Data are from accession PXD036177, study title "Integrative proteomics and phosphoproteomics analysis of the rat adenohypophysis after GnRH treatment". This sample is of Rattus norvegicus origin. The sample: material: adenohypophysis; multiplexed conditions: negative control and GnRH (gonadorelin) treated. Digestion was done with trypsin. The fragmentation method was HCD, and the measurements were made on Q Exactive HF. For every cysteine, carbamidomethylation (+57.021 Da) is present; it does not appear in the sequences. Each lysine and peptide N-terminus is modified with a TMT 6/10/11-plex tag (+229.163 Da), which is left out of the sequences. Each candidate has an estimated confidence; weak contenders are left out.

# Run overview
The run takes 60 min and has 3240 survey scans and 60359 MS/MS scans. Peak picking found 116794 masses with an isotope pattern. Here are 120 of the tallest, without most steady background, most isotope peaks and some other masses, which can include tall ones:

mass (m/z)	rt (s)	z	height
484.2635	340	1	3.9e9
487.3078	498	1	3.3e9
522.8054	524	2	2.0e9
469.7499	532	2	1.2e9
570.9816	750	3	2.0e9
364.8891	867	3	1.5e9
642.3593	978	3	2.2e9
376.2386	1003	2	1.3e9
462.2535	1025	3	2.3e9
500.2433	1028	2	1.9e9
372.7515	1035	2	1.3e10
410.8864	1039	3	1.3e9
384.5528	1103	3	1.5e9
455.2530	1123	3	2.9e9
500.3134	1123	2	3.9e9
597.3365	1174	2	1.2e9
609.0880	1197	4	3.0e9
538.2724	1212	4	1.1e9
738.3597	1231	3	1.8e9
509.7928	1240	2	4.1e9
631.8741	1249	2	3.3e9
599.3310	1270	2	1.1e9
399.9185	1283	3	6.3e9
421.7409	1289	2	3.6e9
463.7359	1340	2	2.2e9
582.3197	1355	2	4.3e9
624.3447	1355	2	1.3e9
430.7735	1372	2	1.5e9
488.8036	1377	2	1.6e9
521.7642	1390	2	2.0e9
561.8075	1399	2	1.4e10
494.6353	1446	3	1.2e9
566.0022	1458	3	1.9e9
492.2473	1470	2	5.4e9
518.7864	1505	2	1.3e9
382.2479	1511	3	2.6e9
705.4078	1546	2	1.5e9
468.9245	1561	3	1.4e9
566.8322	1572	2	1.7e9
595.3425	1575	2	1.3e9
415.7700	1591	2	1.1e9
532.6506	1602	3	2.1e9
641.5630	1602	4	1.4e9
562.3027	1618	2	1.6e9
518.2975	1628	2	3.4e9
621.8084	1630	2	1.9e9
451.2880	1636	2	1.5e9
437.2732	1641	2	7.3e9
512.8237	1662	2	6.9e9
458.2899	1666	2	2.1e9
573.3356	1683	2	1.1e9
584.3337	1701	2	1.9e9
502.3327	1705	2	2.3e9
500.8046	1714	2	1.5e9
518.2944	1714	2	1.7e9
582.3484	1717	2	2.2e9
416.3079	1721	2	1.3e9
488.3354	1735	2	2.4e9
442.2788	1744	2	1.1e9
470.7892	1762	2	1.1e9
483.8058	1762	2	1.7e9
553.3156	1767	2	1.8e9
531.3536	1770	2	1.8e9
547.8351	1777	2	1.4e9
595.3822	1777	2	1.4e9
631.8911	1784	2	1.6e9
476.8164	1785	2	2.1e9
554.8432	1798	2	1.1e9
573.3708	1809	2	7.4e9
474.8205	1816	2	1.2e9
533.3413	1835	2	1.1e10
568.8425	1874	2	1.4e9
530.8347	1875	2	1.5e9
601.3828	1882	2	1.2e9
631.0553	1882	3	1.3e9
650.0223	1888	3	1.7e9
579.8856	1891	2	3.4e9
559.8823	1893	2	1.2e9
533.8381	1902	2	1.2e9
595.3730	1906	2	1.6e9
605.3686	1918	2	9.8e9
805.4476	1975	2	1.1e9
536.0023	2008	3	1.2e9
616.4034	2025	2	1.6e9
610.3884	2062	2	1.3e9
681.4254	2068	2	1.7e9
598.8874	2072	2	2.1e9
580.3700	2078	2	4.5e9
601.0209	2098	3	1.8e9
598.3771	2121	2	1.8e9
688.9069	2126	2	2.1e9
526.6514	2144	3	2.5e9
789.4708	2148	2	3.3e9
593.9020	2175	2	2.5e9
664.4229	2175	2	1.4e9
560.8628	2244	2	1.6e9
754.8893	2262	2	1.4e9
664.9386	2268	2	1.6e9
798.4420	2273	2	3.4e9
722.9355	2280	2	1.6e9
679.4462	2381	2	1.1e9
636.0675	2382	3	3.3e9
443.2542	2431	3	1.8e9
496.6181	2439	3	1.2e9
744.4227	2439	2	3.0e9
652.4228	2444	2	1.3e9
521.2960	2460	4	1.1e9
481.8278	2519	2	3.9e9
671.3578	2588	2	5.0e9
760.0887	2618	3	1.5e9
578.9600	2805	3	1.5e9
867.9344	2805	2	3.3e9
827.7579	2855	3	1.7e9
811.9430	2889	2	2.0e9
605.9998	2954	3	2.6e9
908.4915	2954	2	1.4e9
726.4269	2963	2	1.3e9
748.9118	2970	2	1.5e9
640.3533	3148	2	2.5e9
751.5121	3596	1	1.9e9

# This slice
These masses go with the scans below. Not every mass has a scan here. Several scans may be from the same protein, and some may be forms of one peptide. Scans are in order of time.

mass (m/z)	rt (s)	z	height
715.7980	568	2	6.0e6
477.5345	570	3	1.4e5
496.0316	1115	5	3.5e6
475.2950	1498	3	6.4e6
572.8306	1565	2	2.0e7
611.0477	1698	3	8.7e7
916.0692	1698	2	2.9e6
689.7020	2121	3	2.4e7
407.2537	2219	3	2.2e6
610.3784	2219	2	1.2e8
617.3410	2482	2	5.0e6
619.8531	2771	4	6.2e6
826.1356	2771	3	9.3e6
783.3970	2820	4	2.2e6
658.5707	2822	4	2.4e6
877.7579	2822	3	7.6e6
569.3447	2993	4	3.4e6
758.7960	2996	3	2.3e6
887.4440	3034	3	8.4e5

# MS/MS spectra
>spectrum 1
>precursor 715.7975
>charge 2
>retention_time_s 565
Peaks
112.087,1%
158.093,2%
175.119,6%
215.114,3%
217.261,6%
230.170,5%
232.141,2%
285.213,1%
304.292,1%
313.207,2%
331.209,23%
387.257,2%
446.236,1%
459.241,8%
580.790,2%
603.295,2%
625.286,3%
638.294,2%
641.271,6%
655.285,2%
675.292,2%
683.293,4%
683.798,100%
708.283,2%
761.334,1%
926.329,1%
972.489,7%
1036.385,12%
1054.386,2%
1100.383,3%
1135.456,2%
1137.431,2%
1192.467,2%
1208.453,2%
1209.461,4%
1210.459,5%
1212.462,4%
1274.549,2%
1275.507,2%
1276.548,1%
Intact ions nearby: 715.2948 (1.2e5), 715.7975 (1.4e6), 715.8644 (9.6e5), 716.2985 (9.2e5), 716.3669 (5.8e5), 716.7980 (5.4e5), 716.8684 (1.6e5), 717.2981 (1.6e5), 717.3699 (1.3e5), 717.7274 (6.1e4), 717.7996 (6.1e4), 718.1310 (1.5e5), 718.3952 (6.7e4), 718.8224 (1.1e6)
Explained peaks:
* 175.12 = y1+ +R
* 232.14 = y2+ +G
* 331.21 = y3+ +V
* 446.24 = y4+ +D
* 926.33 = y7+ +CCC
* 1054.39 = y8+ +Q
* 1100.38 = b6+
* 158.09 = y1-NH3+
* 215.11 = y2-NH3+
* 1036.39 = y8-H2O+
* 1135.46 = b7-CH4SO+
* 683.80 = parent-CH4SO++
* 112.09 = immonium R-NH3
* 230.17 = cleaved tag
Plausible peptides: {"M(+15.99)QCCCDVGR": "99%"}

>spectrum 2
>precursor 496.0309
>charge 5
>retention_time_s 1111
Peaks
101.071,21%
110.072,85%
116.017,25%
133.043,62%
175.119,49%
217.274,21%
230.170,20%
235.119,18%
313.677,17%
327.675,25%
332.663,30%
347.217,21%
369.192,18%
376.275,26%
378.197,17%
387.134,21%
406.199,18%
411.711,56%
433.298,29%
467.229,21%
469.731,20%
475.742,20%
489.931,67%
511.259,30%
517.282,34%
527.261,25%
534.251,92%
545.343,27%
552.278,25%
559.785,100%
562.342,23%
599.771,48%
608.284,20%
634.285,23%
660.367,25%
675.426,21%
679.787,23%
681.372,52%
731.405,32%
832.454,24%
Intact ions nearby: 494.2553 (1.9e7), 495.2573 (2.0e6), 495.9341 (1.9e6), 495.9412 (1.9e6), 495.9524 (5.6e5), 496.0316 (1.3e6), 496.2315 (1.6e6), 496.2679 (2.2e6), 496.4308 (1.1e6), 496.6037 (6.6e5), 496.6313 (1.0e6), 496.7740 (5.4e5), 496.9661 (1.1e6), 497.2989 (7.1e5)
Explained peaks:
* 175.12 = y1+ +R
* 411.71 = y6++
* 475.74 = y7++ +Q
* 511.26 = y8++ +A
* 559.79 = y9++ +P
* 681.37 = b4+
* 469.73 = b6++ +PC
* 534.25 = b7++ +E
* 599.77 = b8++ +M
* 679.79 = b9++ +C
* 467.23 = y7-NH3++
* 235.12 = internal-HP
* 387.13 = internal-PCE
* 101.07 = immonium Q
* 110.07 = immonium H
* 133.04 = immonium C(cam)
* 230.17 = cleaved tag
Plausible peptides: {"AWGHPCEMCPAQPHPCRR": "99%"}

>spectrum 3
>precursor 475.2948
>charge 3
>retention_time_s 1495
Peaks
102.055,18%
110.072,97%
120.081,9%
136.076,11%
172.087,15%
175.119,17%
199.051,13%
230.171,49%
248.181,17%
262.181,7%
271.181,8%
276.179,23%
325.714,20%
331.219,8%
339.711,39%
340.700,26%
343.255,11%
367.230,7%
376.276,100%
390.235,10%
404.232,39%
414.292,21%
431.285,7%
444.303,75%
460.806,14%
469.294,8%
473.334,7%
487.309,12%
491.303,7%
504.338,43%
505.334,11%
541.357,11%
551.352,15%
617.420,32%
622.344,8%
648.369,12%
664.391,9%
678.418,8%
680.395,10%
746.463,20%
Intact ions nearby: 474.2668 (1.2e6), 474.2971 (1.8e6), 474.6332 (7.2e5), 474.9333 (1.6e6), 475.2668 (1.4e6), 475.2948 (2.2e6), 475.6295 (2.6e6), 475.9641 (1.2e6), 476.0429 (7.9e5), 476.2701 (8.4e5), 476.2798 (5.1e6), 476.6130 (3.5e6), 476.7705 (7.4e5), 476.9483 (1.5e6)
Explained peaks:
* 376.28 = y1+ +K
* 504.34 = y2+ +Q
* 617.42 = y3+ +I
* 746.46 = y4+ +E
* 331.22 = b1+ +T
* 444.30 = b2+ +I
* 541.36 = b3+ +P
* 678.42 = b4+ +H
* 339.71 = b4++
* 404.23 = b5++ +E
* 487.31 = y2-NH3+
* 469.29 = parent-H2O+++
* 102.06 = immonium E
* 110.07 = immonium H
* 230.17 = cleaved tag
Plausible peptides: {"TIPHEIQK": "99%"}

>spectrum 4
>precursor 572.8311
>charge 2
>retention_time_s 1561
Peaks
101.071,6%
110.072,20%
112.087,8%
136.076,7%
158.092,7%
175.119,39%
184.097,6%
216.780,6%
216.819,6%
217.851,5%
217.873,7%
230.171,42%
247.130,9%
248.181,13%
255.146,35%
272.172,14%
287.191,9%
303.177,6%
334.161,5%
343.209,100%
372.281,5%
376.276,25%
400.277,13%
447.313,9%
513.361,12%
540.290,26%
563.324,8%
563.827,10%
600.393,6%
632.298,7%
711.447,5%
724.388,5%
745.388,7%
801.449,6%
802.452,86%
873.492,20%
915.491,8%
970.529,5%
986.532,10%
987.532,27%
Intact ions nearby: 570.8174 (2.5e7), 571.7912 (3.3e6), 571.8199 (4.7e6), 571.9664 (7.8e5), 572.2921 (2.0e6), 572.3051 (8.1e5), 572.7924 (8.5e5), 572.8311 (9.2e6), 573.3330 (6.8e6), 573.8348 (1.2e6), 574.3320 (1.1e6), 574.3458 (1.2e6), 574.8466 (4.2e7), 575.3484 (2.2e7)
Explained peaks:
* 175.12 = y1+ +R
* 272.17 = y2+ +P
* 343.21 = y3+ +A
* 632.30 = y6+ +SSD
* 745.39 = y7+ +L
* 287.19 = b1+ +G
* 400.28 = b2+ +L
* 513.36 = b3+ +L
* 600.39 = b4+ +S
* 802.45 = b6+ +SD
* 873.49 = b7+ +A
* 158.09 = y1-NH3+
* 255.15 = y2-NH3+
* 372.28 = a2+
* 563.83 = parent-H2O++
* 112.09 = immonium R-NH3
* 230.17 = cleaved tag
Plausible peptides: {"GLLSSDAPR": "99%"}

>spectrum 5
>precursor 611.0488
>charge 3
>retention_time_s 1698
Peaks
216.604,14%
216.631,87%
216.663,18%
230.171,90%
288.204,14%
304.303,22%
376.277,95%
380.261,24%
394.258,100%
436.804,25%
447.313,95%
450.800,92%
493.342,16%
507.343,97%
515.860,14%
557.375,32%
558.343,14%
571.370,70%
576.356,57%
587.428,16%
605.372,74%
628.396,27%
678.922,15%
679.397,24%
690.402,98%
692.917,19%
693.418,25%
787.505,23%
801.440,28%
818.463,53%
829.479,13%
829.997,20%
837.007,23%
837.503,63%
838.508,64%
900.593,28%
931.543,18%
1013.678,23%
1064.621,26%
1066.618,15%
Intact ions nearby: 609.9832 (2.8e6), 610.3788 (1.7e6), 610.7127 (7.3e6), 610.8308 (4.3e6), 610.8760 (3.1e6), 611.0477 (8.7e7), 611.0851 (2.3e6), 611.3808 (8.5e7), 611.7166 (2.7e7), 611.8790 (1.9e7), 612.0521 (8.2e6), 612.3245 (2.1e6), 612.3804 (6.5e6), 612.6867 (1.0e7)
Explained peaks:
* 376.28 = y1+ +K
* 447.31 = y2+ +A
* 576.36 = y3+ +E
* 690.40 = y4+ +N
* 818.46 = y5+ +Q
* 931.54 = y6+ +L
* 587.43 = b1+ +K
* 787.51 = b3+ +AE
* 394.26 = b3++
* 900.59 = b4+ +L
* 450.80 = b4++
* 1013.68 = b5+ +L
* 507.34 = b5++
* 571.37 = b6++ +Q
* 628.40 = b7++ +N
* 692.92 = b8++ +E
* 558.34 = y3-H2O+
* 801.44 = y5-NH3+
* 605.37 = parent-NH3+++
* 230.17 = cleaved tag
* 693.42 = b8++ iso1
Plausible peptides: {"KAELLQNEAK": "99%"}

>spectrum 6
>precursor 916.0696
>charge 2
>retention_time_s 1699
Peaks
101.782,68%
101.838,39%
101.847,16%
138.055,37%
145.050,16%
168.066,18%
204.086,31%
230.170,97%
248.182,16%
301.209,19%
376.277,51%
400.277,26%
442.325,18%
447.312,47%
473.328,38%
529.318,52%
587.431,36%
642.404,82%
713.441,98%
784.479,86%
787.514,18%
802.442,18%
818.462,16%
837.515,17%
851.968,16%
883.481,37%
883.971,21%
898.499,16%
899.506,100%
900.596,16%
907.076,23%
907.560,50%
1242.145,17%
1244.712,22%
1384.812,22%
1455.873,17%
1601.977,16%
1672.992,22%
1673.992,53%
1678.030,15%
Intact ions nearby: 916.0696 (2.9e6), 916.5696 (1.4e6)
The same neutral mass as scan 5, in a different charge state and at about the same time. Recurring here: that scan's b1+, b3+, b4+, y1+, y2+ and y5+.
Explained peaks:
* 376.28 = y1+ +K
* 447.31 = y2+ +A
* 818.46 = y5+ +QNE
* 1244.71 = y9+
* 587.43 = b1+ +K
* 787.51 = b3+ +AE
* 900.60 = b4+ +L
* 1384.81 = b8+
* 1455.87 = b9+ +A
* 907.08 = parent-H2O++
* 907.56 = parent-NH3++
* 230.17 = cleaved tag
Plausible peptides: {"KAELLQNEAK": "99%"}

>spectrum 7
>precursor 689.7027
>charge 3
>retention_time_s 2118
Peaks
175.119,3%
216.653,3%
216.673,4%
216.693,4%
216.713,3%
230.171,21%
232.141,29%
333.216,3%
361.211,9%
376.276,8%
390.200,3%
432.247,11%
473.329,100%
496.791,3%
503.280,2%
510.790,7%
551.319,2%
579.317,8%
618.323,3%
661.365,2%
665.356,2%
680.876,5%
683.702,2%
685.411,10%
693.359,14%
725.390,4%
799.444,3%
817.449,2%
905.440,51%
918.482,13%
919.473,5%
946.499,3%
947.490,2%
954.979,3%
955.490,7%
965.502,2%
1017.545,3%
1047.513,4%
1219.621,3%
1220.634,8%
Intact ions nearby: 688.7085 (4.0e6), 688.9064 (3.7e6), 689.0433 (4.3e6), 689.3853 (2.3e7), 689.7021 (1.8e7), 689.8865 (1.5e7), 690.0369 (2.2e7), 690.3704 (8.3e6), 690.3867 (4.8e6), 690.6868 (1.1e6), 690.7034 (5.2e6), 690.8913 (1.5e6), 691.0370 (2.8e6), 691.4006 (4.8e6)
Explained peaks:
* 175.12 = y1+ +R
* 232.14 = y2+ +G
* 618.32 = y6+
* 1047.51 = y10+
* 390.20 = b1+ +C
* 503.28 = b2+ +I
* 510.79 = b4++ +CK
* 661.37 = b7++ +PGF
* 725.39 = b8++ +Q
* 817.45 = b10++ +LA
* 918.48 = b12++ +SD
* 579.32 = b6-NH3++
* 683.70 = parent-H2O+++
* 230.17 = cleaved tag
Plausible peptides: {"CICKPGFQLASDGR": "99%"}

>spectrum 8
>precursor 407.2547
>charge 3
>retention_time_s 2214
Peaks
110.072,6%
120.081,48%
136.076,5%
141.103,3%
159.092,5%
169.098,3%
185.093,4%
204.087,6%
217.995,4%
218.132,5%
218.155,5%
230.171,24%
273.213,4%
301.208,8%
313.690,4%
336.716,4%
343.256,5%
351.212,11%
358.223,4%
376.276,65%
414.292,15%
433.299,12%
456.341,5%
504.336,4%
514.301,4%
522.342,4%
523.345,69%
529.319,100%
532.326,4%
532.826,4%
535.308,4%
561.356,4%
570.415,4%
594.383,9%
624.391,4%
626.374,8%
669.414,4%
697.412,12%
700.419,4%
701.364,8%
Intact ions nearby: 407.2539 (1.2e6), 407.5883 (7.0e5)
Explained peaks:
* 376.28 = y1+ +K
* 523.35 = y2+ +F
* 594.38 = y3+ +A
* 301.21 = b1+ +A
* 414.29 = b2+ +L
* 529.32 = b3+ +D
* 626.37 = b4+ +P
* 697.41 = b5+ +A
* 273.21 = a1+
* 669.41 = a5+
* 141.10 = internal-PA-CO
* 169.10 = internal-PA
* 120.08 = immonium F
* 230.17 = cleaved tag
Plausible peptides: {"ALDPAFK": "99%"}

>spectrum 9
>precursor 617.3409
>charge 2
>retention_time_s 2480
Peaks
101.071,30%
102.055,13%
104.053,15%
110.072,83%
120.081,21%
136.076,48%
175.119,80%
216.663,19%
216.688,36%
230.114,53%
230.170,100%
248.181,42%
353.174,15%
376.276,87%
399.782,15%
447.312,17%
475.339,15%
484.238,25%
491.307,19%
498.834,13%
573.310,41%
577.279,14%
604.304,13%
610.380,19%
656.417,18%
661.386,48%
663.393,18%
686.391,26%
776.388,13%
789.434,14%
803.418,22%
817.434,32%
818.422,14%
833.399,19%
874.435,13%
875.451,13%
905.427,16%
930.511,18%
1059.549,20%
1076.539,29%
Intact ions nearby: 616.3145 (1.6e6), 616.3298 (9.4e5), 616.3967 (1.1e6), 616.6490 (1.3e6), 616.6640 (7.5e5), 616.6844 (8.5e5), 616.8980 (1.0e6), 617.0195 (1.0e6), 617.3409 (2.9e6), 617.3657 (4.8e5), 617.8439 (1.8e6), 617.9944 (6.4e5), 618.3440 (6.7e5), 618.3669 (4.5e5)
Explained peaks:
* 175.12 = y1+ +R
* 776.39 = y6+
* 905.43 = y7+ +E
* 573.31 = b3+ +VED
* 686.39 = b4+ +L
* 817.43 = b5+ +M
* 930.51 = b6+ +L
* 1059.55 = b7+ +E
* 789.43 = a5+
* 102.06 = immonium E
* 104.05 = immonium M
* 230.17 = cleaved tag
Plausible peptides: {"VEDLMLER": "99%"}

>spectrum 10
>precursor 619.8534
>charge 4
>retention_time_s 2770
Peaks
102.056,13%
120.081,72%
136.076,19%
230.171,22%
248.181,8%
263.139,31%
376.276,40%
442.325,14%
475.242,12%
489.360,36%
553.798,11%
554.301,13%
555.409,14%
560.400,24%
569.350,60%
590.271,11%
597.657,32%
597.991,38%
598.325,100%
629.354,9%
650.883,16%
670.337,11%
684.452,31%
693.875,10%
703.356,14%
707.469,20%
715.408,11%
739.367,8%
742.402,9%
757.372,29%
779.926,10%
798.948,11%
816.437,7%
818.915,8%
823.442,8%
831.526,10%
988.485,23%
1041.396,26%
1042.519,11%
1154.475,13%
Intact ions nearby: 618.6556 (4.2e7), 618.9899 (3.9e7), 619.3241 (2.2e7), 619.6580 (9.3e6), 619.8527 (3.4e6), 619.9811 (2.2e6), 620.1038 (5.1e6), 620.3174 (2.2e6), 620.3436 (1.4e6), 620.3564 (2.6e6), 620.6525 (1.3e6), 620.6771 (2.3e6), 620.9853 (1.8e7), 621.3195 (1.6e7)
Explained peaks:
* 569.35 = y5+
* 650.88 = y9++
* 715.41 = y10++ +E
* 779.93 = y11++ +E
* 823.44 = y12++ +S
* 598.33 = y13+++ +F
* 442.33 = b2+ +LV
* 555.41 = b3+ +I
* 684.45 = b4+ +E
* 831.53 = b5+ +F
* 102.06 = immonium E
* 120.08 = immonium F
* 136.08 = immonium Y
* 230.17 = cleaved tag
Plausible peptides: {"LVIEFSEEYPNKPPTVR": "99%"}
Further peaks fit a co-eluting peptide: YYNSIGDIIDHYR, charge 3, m/z 619.98; its peaks: y3+ 475.24, y4+ 590.27, y5+ 703.36, b4+ 757.37, y6+ 816.44, y8+ 988.49

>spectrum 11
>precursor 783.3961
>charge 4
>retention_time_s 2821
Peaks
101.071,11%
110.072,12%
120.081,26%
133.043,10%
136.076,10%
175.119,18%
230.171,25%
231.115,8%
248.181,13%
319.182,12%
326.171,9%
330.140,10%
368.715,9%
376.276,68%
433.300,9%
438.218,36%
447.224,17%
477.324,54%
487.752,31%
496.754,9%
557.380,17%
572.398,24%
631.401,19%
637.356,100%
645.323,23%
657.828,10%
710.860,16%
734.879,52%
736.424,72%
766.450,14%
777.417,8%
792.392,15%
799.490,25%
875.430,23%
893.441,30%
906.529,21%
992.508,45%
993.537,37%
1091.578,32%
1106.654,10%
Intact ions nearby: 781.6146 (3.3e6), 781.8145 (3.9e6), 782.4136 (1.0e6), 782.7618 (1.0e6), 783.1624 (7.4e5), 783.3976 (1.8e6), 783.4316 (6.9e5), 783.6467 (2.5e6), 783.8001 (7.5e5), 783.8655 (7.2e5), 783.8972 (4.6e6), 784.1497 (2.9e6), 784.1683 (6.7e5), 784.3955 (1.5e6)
Explained peaks:
* 376.28 = y1+ +K
* 477.32 = y2+ +T
* 637.36 = y3+ +C
* 319.18 = y3++
* 736.42 = y4+ +V
* 368.72 = y4++
* 906.53 = y6+ +GI
* 1106.65 = y8+ +LS
* 645.32 = b4+
* 792.39 = b5+ +F
* 893.44 = b6+ +T
* 992.51 = b7+ +V
* 1091.58 = b8+ +V
* 875.43 = b6-H2O+
* 330.14 = internal-SNQ
* 101.07 = immonium Q
* 120.08 = immonium F
* 133.04 = immonium C(cam)
* 230.17 = cleaved tag
Plausible peptides: {"TGPCFTVVSNQMCQGQLSGIVCTK": "90%"}

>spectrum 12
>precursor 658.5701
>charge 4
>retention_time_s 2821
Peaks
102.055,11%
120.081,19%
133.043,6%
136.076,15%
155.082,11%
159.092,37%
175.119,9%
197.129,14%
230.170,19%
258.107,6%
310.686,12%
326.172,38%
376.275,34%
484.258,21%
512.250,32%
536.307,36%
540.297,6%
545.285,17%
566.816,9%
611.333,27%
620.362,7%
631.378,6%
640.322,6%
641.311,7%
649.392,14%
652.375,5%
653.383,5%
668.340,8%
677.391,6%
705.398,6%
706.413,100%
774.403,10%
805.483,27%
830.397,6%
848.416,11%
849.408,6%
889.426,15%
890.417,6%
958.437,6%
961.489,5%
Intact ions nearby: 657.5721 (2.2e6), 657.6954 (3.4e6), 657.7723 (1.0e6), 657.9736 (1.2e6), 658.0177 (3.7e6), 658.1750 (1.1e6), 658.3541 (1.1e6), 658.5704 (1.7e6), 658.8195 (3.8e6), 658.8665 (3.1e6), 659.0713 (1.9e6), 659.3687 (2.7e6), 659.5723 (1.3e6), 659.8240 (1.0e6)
Explained peaks:
* 376.28 = y1+ +K
* 620.36 = y3+ +PM(+15.99)
* 310.69 = y3++
* 677.39 = y4+ +G
* 566.82 = y9++
* 540.30 = b2+ +YF
* 611.33 = b3+ +A
* 774.40 = b4+ +Y
* 889.43 = b5+ +D
* 102.06 = immonium E
* 120.08 = immonium F
* 133.04 = immonium C(cam)
* 136.08 = immonium Y
* 230.17 = cleaved tag
Plausible peptides: {"YFAYDCESSFPGISTGPM(+15.99)K": "90%"}

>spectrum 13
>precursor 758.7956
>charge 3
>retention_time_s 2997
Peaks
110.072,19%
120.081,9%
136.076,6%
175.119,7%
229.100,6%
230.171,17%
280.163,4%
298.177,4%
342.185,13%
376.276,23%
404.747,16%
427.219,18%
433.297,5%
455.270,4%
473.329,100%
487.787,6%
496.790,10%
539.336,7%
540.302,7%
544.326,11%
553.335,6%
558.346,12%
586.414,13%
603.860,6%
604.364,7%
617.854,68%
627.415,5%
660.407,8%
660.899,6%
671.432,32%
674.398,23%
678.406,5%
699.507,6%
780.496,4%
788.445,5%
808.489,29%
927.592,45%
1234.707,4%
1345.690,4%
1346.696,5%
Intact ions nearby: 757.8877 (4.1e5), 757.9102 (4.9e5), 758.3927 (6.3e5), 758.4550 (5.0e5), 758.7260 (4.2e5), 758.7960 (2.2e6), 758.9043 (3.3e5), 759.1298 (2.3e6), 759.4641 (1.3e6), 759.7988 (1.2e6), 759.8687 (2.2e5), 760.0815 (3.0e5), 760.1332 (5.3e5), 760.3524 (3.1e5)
Explained peaks:
* 376.28 = y1+ +K
* 473.33 = y2+ +P
* 586.41 = y3+ +I
* 927.59 = y6+ +PML
* 558.35 = b4+
* 671.43 = b5+ +I
* 808.49 = b6+ +H
* 404.75 = b6++
* 496.79 = b8++ +PS
* 553.34 = b9++ +L
* 1234.71 = b10+ +E
* 617.85 = b10++
* 674.40 = b11++ +I
* 788.45 = b13++ +PM
* 487.79 = b8-H2O++
* 544.33 = b9-H2O++
* 780.50 = a6+
* 229.10 = internal-PM
* 280.16 = internal-PSL-H2O
* 298.18 = internal-PSL
* 342.19 = internal-IPM
* 427.22 = internal-PSLE
* 455.27 = internal-IPML
* 540.30 = internal-PSLEI
* 110.07 = immonium H
* 230.17 = cleaved tag
Plausible peptides: {"SVAAIHPSLEIPMLIPK": "99%"}

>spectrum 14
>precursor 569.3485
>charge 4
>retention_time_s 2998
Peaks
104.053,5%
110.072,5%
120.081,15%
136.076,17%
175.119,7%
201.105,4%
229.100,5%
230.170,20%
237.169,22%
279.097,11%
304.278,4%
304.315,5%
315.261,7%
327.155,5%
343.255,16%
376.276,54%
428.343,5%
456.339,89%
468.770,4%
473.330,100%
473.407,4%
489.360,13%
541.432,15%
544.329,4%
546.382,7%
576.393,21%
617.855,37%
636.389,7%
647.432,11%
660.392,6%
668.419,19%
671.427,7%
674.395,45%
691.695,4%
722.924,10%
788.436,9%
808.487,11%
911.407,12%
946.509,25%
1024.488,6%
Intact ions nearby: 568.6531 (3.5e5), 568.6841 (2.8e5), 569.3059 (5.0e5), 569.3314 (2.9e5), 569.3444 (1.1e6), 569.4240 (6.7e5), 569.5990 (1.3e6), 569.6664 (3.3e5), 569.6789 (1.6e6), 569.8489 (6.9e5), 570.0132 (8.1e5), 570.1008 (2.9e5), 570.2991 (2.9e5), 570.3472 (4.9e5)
The same neutral mass as scan 13, at another charge and at about the same time. Shared peaks include scan 13's b5+, b6+, b10++, b11++, b13++, y1+ and y2+.
Explained peaks:
* 376.28 = y1+ +K
* 473.33 = y2+ +P
* 237.17 = y2++
* 671.43 = b5+
* 808.49 = b6+ +H
* 617.86 = b10++
* 674.40 = b11++ +I
* 722.92 = b12++ +P
* 788.44 = b13++ +M
* 544.33 = b9-H2O++
* 201.11 = internal-PM-CO
* 229.10 = internal-PM
* 104.05 = immonium M
* 110.07 = immonium H
* 230.17 = cleaved tag
Plausible peptides: {"SVAAIHPSLEIPMLIPK": "99%"}

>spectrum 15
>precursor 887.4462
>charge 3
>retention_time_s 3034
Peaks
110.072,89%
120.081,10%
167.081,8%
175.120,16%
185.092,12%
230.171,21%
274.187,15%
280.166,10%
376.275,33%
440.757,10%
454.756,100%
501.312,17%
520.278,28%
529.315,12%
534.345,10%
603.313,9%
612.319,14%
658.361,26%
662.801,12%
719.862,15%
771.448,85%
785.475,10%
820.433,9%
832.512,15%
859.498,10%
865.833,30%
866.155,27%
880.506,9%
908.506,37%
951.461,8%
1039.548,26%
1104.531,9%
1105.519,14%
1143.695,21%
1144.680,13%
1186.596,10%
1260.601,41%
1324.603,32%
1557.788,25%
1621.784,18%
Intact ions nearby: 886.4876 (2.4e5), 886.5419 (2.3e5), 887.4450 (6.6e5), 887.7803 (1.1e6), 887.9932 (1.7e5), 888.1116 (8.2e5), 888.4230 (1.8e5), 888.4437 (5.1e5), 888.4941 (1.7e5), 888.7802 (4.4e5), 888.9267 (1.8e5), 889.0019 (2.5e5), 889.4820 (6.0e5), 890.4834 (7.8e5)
Explained peaks:
* 175.12 = y1+ +R
* 501.31 = y4+ +NVL
* 820.43 = y7+ +FGD
* 951.46 = y8+ +M
* 1324.60 = y11+ +PEM(+15.99)
* 662.80 = y11++
* 1621.78 = y14+ +PSL
* 529.32 = b3+ +LAD
* 658.36 = b4+ +E
* 771.45 = b5+ +L
* 908.51 = b6+ +H
* 454.76 = b6++
* 1039.55 = b7+ +M
* 520.28 = b7++
* 612.32 = b9++ +PS
* 1260.60 = y11-CH4SO+
* 603.31 = b9-H2O++
* 880.51 = a6+
* 167.08 = internal-PS-H2O
* 185.09 = internal-PS
* 110.07 = immonium H
* 120.08 = immonium F
* 230.17 = cleaved tag
Plausible peptides: {"LADELHMPSLPEM(+15.99)MFGDNVLR": "80%", "LADELHMPSLPEMM(+15.99)FGDNVLR": "20%"}

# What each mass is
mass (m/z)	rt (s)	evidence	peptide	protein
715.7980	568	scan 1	M(+15.99)QCCCDVGR	Fbn1
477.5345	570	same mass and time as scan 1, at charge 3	M(+15.99)QCCCDVGR	Fbn1
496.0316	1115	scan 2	AWGHPCEMCPAQPHPCRR	Fbn1
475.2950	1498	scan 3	TIPHEIQK	Prpsap2
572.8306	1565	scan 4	GLLSSDAPR	Prpsap2
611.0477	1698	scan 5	KAELLQNEAK	Lamb1
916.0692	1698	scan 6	KAELLQNEAK	Lamb1
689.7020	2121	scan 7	CICKPGFQLASDGR	Fbn1
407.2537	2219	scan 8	ALDPAFK	Lamb1
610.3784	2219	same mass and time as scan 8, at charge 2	ALDPAFK	Lamb1
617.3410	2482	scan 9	VEDLMLER	Lamb1
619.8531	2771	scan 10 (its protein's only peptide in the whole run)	LVIEFSEEYPNKPPTVR	Ube2b (rests on one peptide)
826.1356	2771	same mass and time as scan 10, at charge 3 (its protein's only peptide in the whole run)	LVIEFSEEYPNKPPTVR	Ube2b (rests on one peptide)
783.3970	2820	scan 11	TGPCFTVVSNQMCQGQLSGIVCTK	Fbn1
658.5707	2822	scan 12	YFAYDCESSFPGISTGPM(+15.99)K	Lamb1
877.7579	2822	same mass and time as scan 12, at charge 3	YFAYDCESSFPGISTGPM(+15.99)K	Lamb1
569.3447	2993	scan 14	SVAAIHPSLEIPMLIPK	Prpsap2
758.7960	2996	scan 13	SVAAIHPSLEIPMLIPK	Prpsap2
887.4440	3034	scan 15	LADELHMPSLPEM(+15.99)MFGDNVLR (site uncertain)	Tiprl

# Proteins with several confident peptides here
- Scans 1, 2, 7 and 11: 4 peptides of Fibrillin-1 (Fbn1, A6HPX0). These scans cover residues 183-206, 216-233, 356-364 and 597-610 of its 2872 residues.
- Scans 3, 4, 13 and 14: 3 peptides of Phosphoribosyl pyrophosphate synthase-associated protein 2 (Prpsap2, O08618). These scans cover residues 233-249, 300-308 and 323-330 of its 369 residues.
- Scans 5, 6, 8, 9 and 12: 4 peptides of Laminin subunit beta-1 (Lamb1, A0A8I5ZQ25). These scans cover residues 213-231, 257-263, 1404-1411 and 1766-1775 of its 1834 residues.